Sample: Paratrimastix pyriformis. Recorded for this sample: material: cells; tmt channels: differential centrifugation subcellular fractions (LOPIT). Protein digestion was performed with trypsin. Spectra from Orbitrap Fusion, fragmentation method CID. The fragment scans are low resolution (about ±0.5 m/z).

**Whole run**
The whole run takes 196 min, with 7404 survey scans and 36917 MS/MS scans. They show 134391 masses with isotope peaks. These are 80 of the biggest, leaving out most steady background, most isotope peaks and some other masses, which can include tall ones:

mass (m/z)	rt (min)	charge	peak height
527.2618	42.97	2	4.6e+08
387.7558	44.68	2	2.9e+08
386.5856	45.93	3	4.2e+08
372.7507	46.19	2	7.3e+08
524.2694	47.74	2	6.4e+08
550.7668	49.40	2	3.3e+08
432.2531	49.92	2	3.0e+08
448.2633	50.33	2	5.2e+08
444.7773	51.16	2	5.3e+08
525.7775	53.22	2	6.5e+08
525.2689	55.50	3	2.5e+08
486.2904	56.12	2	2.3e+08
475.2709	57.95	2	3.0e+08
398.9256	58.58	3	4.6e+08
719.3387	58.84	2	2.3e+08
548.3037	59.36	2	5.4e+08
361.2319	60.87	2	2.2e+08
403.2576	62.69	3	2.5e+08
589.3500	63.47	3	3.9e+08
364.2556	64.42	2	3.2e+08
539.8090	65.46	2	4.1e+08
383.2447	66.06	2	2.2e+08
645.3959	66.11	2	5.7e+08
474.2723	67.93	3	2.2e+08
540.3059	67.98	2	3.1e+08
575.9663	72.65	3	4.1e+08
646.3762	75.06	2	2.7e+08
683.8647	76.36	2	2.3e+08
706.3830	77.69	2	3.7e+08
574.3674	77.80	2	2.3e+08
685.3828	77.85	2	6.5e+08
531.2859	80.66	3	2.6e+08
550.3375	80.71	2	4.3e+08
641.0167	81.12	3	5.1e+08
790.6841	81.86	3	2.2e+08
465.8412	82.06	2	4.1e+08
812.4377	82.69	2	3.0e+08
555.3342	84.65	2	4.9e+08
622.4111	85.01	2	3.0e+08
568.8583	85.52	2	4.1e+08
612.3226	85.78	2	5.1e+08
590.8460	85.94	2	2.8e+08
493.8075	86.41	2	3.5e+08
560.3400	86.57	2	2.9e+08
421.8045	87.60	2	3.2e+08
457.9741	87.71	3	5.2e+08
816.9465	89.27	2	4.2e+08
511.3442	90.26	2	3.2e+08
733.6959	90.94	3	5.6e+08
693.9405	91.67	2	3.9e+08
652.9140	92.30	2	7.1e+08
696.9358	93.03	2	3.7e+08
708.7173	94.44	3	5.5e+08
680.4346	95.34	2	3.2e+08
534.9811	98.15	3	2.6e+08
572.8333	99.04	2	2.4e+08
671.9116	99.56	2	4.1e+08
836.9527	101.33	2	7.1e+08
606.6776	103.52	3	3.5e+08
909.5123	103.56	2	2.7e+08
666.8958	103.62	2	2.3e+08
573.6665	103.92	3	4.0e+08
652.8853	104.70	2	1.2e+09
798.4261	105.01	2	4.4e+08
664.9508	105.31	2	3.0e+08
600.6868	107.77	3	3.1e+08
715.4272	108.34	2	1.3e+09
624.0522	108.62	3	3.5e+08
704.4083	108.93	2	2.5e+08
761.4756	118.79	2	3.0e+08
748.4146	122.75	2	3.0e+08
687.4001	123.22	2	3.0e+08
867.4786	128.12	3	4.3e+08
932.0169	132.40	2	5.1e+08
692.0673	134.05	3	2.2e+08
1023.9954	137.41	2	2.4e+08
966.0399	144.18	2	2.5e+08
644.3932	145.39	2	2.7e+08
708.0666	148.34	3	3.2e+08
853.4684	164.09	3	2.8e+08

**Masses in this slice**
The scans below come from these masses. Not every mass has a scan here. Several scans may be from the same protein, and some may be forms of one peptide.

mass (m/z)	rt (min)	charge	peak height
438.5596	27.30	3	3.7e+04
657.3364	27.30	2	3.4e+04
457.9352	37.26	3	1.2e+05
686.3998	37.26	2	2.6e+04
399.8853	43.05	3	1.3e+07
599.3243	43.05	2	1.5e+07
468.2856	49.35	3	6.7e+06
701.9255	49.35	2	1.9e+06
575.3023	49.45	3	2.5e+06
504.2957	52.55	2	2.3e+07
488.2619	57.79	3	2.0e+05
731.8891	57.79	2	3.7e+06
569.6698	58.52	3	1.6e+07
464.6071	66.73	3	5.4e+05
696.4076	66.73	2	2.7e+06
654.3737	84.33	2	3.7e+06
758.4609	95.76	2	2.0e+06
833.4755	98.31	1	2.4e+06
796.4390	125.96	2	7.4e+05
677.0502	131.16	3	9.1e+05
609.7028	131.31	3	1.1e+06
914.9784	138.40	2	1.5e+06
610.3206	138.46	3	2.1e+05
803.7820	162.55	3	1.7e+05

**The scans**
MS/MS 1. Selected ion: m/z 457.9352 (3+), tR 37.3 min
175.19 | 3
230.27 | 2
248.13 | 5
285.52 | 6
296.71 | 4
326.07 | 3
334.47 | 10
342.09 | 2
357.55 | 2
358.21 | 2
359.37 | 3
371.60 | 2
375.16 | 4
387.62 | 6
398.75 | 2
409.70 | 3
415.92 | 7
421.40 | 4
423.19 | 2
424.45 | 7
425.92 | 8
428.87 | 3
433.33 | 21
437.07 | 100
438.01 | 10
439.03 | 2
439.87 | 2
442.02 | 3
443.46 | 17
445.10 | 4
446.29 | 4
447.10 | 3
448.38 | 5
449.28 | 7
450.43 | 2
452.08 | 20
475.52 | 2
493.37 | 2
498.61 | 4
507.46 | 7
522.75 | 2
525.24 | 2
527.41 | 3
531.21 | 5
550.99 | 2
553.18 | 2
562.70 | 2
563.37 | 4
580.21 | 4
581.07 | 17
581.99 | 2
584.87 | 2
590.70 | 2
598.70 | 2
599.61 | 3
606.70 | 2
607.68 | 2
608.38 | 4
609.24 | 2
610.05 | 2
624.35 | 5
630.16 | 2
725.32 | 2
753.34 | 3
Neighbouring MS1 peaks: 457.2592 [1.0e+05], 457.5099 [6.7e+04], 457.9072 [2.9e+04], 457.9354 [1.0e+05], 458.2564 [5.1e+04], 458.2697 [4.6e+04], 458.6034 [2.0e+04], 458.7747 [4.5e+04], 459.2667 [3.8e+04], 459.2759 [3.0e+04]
Ion assignments:
y1 175.19
y5 531.21
y9-NH3^2+ 437.07
precursor-H2O^3+ 452.08
Rank 1: [TMT6plex]-RPSTAVATPSR (0.95)

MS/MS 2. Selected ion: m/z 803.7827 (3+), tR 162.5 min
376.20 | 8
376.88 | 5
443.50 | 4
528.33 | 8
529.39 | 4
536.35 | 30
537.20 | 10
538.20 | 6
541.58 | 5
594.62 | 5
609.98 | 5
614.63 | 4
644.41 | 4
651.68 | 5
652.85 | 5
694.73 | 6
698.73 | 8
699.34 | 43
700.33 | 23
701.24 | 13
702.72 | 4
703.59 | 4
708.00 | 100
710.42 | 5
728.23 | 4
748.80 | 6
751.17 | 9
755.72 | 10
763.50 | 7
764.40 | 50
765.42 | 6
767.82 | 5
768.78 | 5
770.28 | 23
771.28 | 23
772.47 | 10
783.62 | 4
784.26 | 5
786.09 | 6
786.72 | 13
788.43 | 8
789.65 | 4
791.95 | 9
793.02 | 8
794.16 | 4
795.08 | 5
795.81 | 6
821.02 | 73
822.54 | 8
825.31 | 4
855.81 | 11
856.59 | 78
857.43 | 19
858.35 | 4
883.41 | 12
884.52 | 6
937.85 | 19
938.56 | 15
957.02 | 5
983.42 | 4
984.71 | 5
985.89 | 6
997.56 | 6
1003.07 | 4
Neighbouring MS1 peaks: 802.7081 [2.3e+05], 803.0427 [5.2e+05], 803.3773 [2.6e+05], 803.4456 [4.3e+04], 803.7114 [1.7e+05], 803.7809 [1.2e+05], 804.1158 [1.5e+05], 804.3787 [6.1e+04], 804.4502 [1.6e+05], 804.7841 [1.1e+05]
Ion assignments:
y1 376.20
y2 536.35
y3 699.34
y4 770.28
y5 883.41
b12^2+ 764.40
b14^2+ 855.81
b15^2+ 937.85
y2 M+1 537.20
y3 M+1 700.33
y5 M+1 884.52
Rank 1: [TMT6plex]-LVADQEVAMNLLLAYC[Carbamidomethyl]K[TMT6plex] (0.90)

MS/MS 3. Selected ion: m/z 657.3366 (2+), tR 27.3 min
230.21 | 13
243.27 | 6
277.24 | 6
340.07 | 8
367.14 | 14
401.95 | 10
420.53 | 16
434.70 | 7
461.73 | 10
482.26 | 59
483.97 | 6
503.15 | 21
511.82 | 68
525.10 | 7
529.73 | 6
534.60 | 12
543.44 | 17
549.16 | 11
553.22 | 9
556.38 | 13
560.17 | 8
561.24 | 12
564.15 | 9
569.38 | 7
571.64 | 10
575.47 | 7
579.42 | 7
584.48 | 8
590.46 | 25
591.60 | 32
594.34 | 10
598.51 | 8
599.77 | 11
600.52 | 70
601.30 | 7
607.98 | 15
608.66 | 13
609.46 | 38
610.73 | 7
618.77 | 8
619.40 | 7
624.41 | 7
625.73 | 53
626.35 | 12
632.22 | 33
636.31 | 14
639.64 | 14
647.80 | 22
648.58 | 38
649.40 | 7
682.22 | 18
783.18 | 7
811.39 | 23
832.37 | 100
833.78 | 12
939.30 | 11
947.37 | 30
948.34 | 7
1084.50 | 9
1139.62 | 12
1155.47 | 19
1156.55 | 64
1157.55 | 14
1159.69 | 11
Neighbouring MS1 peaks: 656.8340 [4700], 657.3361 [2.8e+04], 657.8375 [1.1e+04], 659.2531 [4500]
Ion assignments:
y4 503.15
y5 632.22
y7 832.37
y8 947.37
b1 367.14
b2 482.26
b3 553.22
b4 682.22
b5 811.39
b6 939.30
b8 1139.62
y4-H2O^2+ 243.27
a3 525.10
precursor-H2O^2+ 648.58
y8 M+1 948.34
Rank 1: [TMT6plex]-HDAEEQTVR (0.99)

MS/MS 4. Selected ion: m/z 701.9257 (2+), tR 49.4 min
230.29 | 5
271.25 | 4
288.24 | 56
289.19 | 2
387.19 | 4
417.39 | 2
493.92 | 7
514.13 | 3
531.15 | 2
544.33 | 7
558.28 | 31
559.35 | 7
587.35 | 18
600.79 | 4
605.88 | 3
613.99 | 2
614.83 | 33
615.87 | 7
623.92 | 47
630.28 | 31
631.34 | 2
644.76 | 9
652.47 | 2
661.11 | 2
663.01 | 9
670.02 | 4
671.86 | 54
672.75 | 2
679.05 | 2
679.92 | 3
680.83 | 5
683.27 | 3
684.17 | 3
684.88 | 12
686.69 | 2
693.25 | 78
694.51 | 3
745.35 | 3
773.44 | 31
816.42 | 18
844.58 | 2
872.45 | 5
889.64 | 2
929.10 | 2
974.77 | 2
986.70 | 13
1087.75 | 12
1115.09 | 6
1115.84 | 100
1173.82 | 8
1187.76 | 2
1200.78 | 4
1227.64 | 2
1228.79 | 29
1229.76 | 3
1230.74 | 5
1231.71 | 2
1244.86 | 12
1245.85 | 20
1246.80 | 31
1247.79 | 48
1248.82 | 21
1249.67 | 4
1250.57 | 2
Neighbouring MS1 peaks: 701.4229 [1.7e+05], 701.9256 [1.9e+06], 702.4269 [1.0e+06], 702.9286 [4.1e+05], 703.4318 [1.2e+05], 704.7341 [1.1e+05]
Ion assignments:
y2 288.24
y3 417.39
y5 630.28
y7 816.42
b1 587.35
b2 644.76
b3 773.44
b4 872.45
b5 986.70
b6 1115.84
b6^2+ 558.28
b7 1228.79
b7^2+ 614.83
y2-NH3 271.25
a4 844.58
a6 1087.75
a7 1200.78
precursor-H2O^2+ 693.25
y5 M+1 631.34
b7 M+1 1229.76
Rank 1: [TMT6plex]-K[TMT6plex]GEVNELR (0.99)

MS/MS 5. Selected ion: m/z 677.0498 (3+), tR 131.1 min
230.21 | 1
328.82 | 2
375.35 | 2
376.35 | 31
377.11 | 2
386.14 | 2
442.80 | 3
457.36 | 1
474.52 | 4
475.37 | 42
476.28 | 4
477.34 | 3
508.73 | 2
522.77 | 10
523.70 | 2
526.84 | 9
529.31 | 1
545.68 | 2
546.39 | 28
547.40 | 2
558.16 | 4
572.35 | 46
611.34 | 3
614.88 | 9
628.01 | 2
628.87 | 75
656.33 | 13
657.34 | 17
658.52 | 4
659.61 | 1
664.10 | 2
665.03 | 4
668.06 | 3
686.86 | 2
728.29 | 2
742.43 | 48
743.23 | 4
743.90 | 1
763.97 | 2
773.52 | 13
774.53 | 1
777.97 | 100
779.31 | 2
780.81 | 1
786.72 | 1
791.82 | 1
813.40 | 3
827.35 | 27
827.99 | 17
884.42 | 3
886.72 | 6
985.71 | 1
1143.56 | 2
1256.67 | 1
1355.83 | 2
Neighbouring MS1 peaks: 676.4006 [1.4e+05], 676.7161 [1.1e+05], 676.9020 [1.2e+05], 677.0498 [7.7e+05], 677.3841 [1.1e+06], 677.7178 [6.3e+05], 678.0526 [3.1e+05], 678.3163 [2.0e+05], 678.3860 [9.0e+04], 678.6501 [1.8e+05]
Ion assignments:
y1 376.35
y2 475.37
y3 546.39
y5 773.52
y6 886.72
y7 985.71
b5^2+ 386.14
b6 884.42
b6^2+ 442.80
b7^2+ 522.77
b8 1143.56
b8^2+ 572.35
b9 1256.67
b9^2+ 628.87
b10 1355.83
b11^2+ 742.43
b12^2+ 777.97
b13^2+ 827.35
y4-NH3 657.34
y4-H2O or y10-H2O^2+ 656.33
y2 M+1 476.28
y3 M+1 547.40
y4-NH3 M+1 658.52
y5 M+1 774.53
Rank 1: [TMT6plex]-SMHDALC[Carbamidomethyl]VLVQAVK[TMT6plex] (0.99)

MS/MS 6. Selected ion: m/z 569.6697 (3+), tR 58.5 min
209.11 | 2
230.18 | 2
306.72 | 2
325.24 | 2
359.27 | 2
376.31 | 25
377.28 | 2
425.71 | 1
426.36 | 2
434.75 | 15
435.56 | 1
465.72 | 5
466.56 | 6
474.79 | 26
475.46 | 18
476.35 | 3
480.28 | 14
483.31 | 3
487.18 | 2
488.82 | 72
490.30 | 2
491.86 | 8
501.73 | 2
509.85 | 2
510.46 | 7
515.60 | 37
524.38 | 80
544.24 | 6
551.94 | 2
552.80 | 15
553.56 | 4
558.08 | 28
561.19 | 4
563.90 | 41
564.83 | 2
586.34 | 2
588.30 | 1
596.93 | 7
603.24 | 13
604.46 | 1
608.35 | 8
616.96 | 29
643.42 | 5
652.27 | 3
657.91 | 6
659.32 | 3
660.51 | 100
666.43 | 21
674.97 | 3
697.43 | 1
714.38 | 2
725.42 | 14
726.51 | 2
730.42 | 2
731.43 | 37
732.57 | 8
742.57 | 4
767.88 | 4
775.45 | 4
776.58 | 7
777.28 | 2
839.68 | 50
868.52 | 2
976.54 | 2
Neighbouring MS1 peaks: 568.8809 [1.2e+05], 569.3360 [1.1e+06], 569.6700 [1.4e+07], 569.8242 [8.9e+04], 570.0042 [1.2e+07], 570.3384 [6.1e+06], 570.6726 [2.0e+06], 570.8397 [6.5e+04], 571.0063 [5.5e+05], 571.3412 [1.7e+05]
Ion assignments:
y1 376.31
y2 475.46
y3 603.24
y4 660.51
y5 731.43
y6 868.52
y6^2+ 434.75
y7^2+ 491.86
y9^2+ 596.93
y11^2+ 674.97
b5 725.42
b6 839.68
b7^2+ 488.82
b8^2+ 524.38
b9^2+ 552.80
b10^2+ 616.96
b11^2+ 666.43
y4-NH3 643.42
b3 or b8-H2O^2+ 515.60
precursor-H2O^3+ 563.90
y1 M+1 377.28
y2 M+1 476.35
b5 M+1 726.51
y5 M+1 732.57
Rank 1: [TMT6plex]-EGVPINHAGQVK[TMT6plex] (0.99)

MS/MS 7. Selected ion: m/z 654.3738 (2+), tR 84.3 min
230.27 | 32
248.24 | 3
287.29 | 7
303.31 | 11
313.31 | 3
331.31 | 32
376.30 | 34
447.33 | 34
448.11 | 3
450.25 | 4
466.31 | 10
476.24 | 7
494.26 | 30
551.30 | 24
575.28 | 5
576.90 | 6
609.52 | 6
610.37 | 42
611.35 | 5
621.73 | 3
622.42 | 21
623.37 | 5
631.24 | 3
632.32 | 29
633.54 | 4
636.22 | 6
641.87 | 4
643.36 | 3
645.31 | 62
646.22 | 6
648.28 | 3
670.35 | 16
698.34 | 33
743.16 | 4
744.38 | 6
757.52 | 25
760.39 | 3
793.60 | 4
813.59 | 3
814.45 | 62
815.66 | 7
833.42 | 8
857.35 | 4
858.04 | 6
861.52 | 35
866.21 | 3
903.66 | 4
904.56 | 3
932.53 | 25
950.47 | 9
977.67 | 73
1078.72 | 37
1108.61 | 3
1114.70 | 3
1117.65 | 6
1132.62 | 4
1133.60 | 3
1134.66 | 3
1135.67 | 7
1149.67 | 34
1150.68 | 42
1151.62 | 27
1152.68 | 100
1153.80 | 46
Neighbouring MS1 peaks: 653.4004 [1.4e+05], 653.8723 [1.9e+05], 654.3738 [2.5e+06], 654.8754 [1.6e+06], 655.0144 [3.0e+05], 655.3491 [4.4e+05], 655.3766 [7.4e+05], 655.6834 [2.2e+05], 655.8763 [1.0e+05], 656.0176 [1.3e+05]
Ion assignments:
y1 376.30
y2 447.33
y3 610.37
y4 757.52
y5 814.45
y6 977.67
b1 331.31
b2 494.26
b3 551.30
b4 698.34
b5 861.52
b6 932.53
b2-H2O 476.24
a1 303.31
a2 466.31
a4 670.35
a5 833.42
precursor-H2O^2+ 645.31
y3 M+1 611.35
Rank 1: [TMT6plex]-TYGFYAK[TMT6plex] (0.99)

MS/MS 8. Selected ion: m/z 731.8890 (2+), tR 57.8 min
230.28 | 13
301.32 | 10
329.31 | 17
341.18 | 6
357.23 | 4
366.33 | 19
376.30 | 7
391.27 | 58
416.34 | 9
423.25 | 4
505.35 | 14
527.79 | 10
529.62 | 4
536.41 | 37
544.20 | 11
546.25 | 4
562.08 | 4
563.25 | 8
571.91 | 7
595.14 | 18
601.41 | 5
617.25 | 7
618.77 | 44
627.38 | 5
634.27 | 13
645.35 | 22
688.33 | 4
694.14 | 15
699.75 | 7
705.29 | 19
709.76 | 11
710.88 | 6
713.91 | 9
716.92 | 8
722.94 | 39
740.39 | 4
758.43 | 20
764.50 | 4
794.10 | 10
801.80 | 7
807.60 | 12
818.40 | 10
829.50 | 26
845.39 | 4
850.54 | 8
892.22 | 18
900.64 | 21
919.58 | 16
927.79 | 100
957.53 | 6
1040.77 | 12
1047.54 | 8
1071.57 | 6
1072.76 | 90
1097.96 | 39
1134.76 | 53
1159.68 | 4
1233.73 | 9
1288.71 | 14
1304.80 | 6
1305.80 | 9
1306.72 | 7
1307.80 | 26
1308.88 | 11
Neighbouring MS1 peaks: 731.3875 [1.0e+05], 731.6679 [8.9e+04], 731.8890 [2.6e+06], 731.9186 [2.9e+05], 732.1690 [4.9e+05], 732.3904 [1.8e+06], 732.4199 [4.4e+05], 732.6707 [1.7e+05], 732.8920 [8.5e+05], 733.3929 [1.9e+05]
Ion assignments:
y3 391.27
y5 563.25
y6 634.27
y7 705.29
y8 818.40
y9 919.58
y10 1047.54
y11 1134.76
b1 329.31
b2 416.34
b3 544.20
b4 645.35
b5 758.43
b6 829.50
b7 900.64
b8 957.53
b9 1072.76
b10 1159.68
b11 1288.71
y5-NH3 546.25
y7-NH3 688.33
b4-H2O 627.38
b5-H2O 740.39
a1 301.32
precursor-H2O^2+ 722.94
Rank 1: [TMT6plex]-VSQTIAAGDSER (0.99)

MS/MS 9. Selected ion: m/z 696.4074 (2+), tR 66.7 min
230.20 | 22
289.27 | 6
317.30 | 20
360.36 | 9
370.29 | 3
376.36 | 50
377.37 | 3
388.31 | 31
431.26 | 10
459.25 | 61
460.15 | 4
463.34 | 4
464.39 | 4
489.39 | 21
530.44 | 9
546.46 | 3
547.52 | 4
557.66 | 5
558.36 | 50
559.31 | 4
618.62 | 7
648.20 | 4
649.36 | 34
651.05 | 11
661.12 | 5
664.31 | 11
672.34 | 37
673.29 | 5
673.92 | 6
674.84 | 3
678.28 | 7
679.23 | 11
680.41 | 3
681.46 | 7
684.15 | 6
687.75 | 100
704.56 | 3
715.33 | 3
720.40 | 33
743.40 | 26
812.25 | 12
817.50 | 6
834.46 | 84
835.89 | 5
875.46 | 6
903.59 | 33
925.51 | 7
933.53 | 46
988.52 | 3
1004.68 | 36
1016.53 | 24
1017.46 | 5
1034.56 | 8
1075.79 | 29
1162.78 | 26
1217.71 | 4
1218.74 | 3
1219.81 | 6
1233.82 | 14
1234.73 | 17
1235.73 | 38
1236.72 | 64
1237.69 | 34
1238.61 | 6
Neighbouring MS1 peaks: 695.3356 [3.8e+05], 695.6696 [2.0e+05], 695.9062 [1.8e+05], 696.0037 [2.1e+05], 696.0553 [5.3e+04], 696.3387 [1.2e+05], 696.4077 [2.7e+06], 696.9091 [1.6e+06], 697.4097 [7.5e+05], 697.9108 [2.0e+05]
Ion assignments:
y1 376.36
y2 489.39
y3 649.36
y4 720.40
y5 834.46
y6 933.53
y7 1004.68
y8 1075.79
b1 317.30
b2 388.31
b3 459.25
b4 558.36
b5 672.34
b6 743.40
b7 903.59
b8 1016.53
y5-NH3 817.50
b2-H2O 370.29
a1 289.27
a2 360.36
a3 431.26
a7 875.46
a8 988.52
precursor-H2O^2+ 687.75
y1 M+1 377.37
b3 M+1 460.15
b4 M+1 559.31
b5 M+1 673.29
b8 M+1 1017.46
Rank 1: [TMT6plex]-SAAVNAC[Carbamidomethyl]IK[TMT6plex] (0.99)

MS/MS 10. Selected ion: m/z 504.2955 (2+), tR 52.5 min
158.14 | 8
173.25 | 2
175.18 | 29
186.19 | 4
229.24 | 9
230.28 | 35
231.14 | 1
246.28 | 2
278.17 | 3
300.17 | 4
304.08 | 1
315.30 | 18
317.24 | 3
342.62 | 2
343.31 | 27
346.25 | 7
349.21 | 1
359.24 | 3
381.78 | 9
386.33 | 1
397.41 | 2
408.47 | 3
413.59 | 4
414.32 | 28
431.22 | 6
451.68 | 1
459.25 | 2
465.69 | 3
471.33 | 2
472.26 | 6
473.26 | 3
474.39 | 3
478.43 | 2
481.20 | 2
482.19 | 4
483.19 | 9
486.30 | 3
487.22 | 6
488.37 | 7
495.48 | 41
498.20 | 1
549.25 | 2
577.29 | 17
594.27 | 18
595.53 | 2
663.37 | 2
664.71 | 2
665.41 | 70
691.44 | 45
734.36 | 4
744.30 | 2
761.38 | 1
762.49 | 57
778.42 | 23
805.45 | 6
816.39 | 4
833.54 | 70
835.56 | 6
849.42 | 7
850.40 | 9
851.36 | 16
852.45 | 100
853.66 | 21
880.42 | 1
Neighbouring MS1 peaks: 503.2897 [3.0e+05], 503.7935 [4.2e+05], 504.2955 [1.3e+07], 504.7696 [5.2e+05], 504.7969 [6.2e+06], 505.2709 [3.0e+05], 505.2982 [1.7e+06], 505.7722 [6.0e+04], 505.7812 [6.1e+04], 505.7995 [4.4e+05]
Ion assignments:
y1 175.18
y2 246.28
y3 317.24
y4 431.22
y5 594.27
y6 665.41
b1 343.31
b2 414.32
b4 691.44
b5 762.49
b6 833.54
y1-NH3 158.14
y2-NH3 229.24
y3-NH3 300.17
a1 315.30
y5-NH3 or b3 577.29
precursor-H2O^2+ 495.48
Rank 1: [TMT6plex]-IAYNAAR (0.99)

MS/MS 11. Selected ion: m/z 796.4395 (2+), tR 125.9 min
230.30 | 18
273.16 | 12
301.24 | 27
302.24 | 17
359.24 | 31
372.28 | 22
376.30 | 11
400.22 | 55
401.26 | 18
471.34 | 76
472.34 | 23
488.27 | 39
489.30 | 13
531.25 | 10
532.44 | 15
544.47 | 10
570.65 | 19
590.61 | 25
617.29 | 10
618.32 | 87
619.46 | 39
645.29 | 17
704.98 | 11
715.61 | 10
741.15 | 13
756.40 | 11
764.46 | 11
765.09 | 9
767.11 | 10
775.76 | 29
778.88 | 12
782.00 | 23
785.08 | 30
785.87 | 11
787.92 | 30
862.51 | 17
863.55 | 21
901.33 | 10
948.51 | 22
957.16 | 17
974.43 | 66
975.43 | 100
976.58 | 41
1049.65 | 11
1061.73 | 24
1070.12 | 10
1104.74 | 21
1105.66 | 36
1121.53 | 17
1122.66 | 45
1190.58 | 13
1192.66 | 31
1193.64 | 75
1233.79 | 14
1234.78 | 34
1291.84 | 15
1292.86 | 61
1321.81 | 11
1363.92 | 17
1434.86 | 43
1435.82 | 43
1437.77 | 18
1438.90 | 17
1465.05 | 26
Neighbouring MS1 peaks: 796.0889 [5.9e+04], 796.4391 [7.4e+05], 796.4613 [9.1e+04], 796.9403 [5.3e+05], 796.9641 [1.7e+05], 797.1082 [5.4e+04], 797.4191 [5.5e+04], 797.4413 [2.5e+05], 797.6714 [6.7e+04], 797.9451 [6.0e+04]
Ion assignments: none
Rank 1: none found

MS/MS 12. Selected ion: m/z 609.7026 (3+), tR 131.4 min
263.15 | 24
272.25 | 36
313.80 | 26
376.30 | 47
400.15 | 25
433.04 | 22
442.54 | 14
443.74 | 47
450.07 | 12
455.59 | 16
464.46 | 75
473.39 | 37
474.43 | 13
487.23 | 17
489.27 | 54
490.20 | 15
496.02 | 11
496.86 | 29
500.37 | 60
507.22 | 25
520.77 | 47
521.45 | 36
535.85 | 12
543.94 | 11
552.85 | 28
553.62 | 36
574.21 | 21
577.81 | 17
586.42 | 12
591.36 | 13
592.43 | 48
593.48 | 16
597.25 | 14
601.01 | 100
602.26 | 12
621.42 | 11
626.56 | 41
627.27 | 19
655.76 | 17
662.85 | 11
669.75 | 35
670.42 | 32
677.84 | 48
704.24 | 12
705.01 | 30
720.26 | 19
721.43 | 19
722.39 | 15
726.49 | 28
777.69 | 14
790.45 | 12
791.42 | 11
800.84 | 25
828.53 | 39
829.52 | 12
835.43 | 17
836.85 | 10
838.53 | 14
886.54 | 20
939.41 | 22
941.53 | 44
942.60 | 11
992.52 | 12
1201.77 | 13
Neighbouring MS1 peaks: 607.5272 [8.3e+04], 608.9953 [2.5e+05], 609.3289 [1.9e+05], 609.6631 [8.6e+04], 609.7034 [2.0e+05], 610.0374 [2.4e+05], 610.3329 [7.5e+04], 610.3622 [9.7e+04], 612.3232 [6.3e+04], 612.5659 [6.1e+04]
Ion assignments:
y1 376.30
y2 489.27
y3 626.56
y3^2+ 313.80
y5 886.54
y5^2+ 443.74
y6^2+ 500.37
y8^2+ 621.42
b3 586.42
b5 828.53
b6 941.53
b8 1201.77
b9^2+ 669.75
b10^2+ 726.49
b8-H2O^2+ 592.43
y2 M+1 490.20
b5 M+1 829.52
b6 M+1 942.60
Rank 1: [TMT6plex]-IWGIELPYHLK[TMT6plex] (0.85)

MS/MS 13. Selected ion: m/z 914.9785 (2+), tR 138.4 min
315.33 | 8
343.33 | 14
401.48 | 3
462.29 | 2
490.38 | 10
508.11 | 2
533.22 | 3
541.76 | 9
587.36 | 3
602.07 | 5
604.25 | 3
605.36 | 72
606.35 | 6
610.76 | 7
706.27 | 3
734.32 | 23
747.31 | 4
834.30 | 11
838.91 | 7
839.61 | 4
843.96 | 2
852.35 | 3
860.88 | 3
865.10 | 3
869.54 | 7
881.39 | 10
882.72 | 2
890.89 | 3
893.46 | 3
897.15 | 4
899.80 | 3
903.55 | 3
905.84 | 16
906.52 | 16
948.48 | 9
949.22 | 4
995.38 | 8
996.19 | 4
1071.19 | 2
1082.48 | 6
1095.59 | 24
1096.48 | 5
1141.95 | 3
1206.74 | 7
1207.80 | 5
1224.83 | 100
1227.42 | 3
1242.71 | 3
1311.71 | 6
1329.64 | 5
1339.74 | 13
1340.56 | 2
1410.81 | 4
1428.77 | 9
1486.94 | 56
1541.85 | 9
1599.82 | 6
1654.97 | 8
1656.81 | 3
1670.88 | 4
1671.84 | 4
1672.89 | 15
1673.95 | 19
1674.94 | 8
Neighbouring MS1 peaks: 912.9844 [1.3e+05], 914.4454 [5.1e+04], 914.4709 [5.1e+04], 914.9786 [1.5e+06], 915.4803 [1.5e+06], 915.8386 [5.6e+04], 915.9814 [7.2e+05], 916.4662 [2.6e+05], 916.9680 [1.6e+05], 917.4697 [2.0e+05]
Ion assignments:
y3 401.48
y7 834.30
y8 948.48
y9 1095.59
y10 1224.83
y11 1339.74
y12 1486.94
b1 343.33
b2 490.38
b3 605.36
b4 734.32
b5 881.39
b6 995.38
b7 1082.48
b8 1242.71
b9 1329.64
b10 1428.77
b11 1541.85
b12 1654.97
y10-H2O 1206.74
b9-H2O 1311.71
b10-H2O 1410.81
a1 315.33
a2 462.29
precursor-H2O^2+ 905.84
b3 M+1 606.35
b6 M+1 996.19
y9 M+1 1096.48
y10-H2O M+1 1207.80
y11 M+1 1340.56
Rank 1: [TMT6plex]-IFDEFNSC[Carbamidomethyl]SVLLR (0.99)

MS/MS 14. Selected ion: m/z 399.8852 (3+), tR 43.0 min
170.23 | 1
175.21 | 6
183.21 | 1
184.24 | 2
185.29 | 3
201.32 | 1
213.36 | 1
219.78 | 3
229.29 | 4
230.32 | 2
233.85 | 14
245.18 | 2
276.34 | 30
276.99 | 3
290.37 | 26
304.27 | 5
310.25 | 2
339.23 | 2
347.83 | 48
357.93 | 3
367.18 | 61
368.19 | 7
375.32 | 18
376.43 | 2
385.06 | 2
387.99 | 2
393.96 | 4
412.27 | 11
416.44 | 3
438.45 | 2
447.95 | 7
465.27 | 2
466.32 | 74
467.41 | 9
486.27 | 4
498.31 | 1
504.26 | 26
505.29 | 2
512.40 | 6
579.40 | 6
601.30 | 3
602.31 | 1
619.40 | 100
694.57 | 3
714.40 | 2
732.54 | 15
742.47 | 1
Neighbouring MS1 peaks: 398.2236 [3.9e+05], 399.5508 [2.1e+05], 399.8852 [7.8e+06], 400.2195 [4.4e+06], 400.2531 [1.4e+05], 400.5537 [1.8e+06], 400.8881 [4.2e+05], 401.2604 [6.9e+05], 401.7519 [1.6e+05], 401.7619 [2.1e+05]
Ion assignments:
y1 175.21
y2 304.27
y3 375.32
y4 504.26
y5 619.40
y6 732.54
y7^2+ 416.44
b1^2+ 184.24
b2 466.32
b2^2+ 233.85
b3 579.40
b3^2+ 290.37
b4 694.57
b4^2+ 347.83
b5^2+ 412.27
b6^2+ 447.95
b7^2+ 512.40
y4-H2O 486.27
y5-H2O 601.30
y3 M+1 376.43
b2 M+1 467.41
y4 M+1 505.29
y5-H2O M+1 602.31
Rank 1: [TMT6plex]-HVLDEAER (0.99)

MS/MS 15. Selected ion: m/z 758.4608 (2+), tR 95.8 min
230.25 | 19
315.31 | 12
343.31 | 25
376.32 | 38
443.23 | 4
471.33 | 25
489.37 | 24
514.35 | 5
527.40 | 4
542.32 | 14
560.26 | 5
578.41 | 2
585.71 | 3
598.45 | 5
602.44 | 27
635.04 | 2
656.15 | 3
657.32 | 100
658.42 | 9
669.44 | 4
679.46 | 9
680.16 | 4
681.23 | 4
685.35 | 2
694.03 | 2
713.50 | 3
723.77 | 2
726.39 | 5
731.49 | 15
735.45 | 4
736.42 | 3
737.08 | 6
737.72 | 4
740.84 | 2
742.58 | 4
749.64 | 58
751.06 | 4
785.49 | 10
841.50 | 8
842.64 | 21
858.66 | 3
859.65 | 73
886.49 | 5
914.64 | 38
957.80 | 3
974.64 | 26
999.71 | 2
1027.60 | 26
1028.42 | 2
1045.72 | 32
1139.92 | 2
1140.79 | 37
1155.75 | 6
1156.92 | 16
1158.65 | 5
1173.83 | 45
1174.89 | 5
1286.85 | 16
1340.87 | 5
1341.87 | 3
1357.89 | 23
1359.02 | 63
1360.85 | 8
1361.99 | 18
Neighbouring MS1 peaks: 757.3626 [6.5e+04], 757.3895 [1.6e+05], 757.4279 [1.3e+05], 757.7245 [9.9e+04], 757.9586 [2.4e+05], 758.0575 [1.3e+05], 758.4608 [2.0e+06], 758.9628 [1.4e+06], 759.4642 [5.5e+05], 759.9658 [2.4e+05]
Ion assignments:
y1 376.32
y2 489.37
y3 602.44
y4 731.49
y5 859.65
y6 974.64
y7 1045.72
y8 1173.83
b1 343.31
b2 471.33
b3 542.32
b4 657.32
b5 785.49
b6 914.64
b7 1027.60
b8 1140.79
y4-H2O 713.50
y5-H2O 841.50
y5-NH3 842.64
y8-H2O 1155.75
y8-H2O^2+ 578.41
a1 315.31
a6 886.49
a7 999.71
precursor-H2O^2+ 749.64
b4 M+1 658.42
b7 M+1 1028.42
y8 M+1 1174.89
Rank 1: [TMT6plex]-IQADQELLK[TMT6plex] (0.99)

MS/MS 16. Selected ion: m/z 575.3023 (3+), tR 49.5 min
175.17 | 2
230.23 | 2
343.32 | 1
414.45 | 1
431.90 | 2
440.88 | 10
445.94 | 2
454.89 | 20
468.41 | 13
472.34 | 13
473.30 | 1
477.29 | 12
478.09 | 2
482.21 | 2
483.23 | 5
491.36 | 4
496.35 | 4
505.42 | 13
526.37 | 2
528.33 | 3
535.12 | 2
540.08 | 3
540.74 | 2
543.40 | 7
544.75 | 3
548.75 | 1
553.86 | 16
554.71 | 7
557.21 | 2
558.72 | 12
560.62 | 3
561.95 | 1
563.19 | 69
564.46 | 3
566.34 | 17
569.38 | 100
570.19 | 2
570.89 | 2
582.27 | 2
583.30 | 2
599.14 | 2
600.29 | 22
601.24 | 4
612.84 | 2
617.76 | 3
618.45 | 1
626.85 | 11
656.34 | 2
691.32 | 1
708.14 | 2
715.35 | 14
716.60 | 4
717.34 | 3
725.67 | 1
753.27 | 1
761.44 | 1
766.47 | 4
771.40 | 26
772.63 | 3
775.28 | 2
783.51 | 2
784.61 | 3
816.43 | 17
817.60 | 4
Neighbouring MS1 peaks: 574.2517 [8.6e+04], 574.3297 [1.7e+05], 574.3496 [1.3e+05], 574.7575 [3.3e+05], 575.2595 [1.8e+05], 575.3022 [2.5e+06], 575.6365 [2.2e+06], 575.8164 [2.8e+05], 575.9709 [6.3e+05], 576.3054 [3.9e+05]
Ion assignments:
y4 472.34
y5 600.29
y6 715.35
y7 816.43
y8^2+ 477.29
b4 528.33
b6 656.34
b7 771.40
b8^2+ 454.89
b9^2+ 505.42
b11^2+ 626.85
y5-H2O 582.27
y5-NH3 583.30
y8-H2O^2+ 468.41
b10-H2O^2+ 553.86
y10^2+ or b10^2+ 563.19
precursor-H2O^3+ 569.38
y4 M+1 473.30
y5 M+1 601.24
y7 M+1 817.60
Rank 1: [TMT6plex]-LAGGAGDHTDQPTVR (0.99)

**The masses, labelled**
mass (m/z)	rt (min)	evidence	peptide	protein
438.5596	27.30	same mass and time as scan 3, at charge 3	[TMT6plex]-HDAEEQTVR	Uncharacterized protein (A0ABQ8U8R2)
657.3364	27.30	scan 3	[TMT6plex]-HDAEEQTVR	Uncharacterized protein (A0ABQ8U8R2)
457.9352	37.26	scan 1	[TMT6plex]-RPSTAVATPSR	Uncharacterized protein (A0ABQ8U8R2)
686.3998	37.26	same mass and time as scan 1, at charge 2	[TMT6plex]-RPSTAVATPSR	Uncharacterized protein (A0ABQ8U8R2)
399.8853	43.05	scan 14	[TMT6plex]-HVLDEAER	CCT-beta (A0ABQ8UPV6)
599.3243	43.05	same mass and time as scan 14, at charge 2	[TMT6plex]-HVLDEAER	CCT-beta (A0ABQ8UPV6)
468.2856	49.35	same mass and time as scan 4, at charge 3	[TMT6plex]-K[TMT6plex]GEVNELR	Adaptor protein complex 4 (AP-4) (A0ABQ8UIF9)
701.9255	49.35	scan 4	[TMT6plex]-K[TMT6plex]GEVNELR	Adaptor protein complex 4 (AP-4) (A0ABQ8UIF9)
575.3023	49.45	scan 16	[TMT6plex]-LAGGAGDHTDQPTVR	Adaptor protein complex 4 (AP-4) (A0ABQ8UIF9)
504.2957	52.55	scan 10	[TMT6plex]-IAYNAAR	CCT-beta (A0ABQ8UPV6)
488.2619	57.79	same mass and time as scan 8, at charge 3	[TMT6plex]-VSQTIAAGDSER	Vacuolar protein sorting-associated protein 16 (A0ABQ8UMW3)
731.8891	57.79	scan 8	[TMT6plex]-VSQTIAAGDSER	Vacuolar protein sorting-associated protein 16 (A0ABQ8UMW3)
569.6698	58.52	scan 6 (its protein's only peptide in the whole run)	[TMT6plex]-EGVPINHAGQVK[TMT6plex]	2'-phosphotransferase (A0ABQ8V0V5) (rests on one peptide)
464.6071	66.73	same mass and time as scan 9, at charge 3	[TMT6plex]-SAAVNAC[Carbamidomethyl]IK[TMT6plex]	Adaptor protein complex 4 (AP-4) (A0ABQ8UIF9)
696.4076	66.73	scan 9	[TMT6plex]-SAAVNAC[Carbamidomethyl]IK[TMT6plex]	Adaptor protein complex 4 (AP-4) (A0ABQ8UIF9)
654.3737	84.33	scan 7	[TMT6plex]-TYGFYAK[TMT6plex]	Vacuolar protein sorting-associated protein 16 (A0ABQ8UMW3)
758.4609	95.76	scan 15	[TMT6plex]-IQADQELLK[TMT6plex]	Uncharacterized protein (A0ABQ8U8R2)
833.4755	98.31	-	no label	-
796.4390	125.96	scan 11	no label	-
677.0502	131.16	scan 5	[TMT6plex]-SMHDALC[Carbamidomethyl]VLVQAVK[TMT6plex]	CCT-beta (A0ABQ8UPV6)
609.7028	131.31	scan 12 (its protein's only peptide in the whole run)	[TMT6plex]-IWGIELPYHLK[TMT6plex]	Voltage-gated potassium channel subunit beta (A0ABQ8UMT1) (rests on one peptide)
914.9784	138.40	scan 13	[TMT6plex]-IFDEFNSC[Carbamidomethyl]SVLLR	Adaptor protein complex 4 (AP-4) (A0ABQ8UIF9)
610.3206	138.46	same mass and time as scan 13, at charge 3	[TMT6plex]-IFDEFNSC[Carbamidomethyl]SVLLR	Adaptor protein complex 4 (AP-4) (A0ABQ8UIF9)
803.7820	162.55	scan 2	[TMT6plex]-LVADQEVAMNLLLAYC[Carbamidomethyl]K[TMT6plex]	Vacuolar protein sorting-associated protein 16 (A0ABQ8UMW3)

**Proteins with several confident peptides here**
- Scans 1, 3 and 15: 3 peptides of Uncharacterized protein (PAPYR_9296, A0ABQ8U8R2). These scans cover residues 120-137 and 362-372 of its 630 residues.
- Scans 2, 7 and 8: 3 peptides of Vacuolar protein sorting-associated protein 16 (PAPYR_4379, A0ABQ8UMW3). These scans cover residues 481-492, 670-686 and 740-746 of its 873 residues.
- Scans 4, 9, 13 and 16: 4 peptides of Adaptor protein complex 4 (AP-4) (PAPYR_6180, A0ABQ8UIF9). These scans cover residues 18-25, 149-157, 594-606 and 771-785 of its 799 residues.
- Scans 5, 10 and 14: 3 peptides of CCT-beta (PAPYR_4665, A0ABQ8UPV6). These scans cover residues 126-132 and 375-396 of its 529 residues.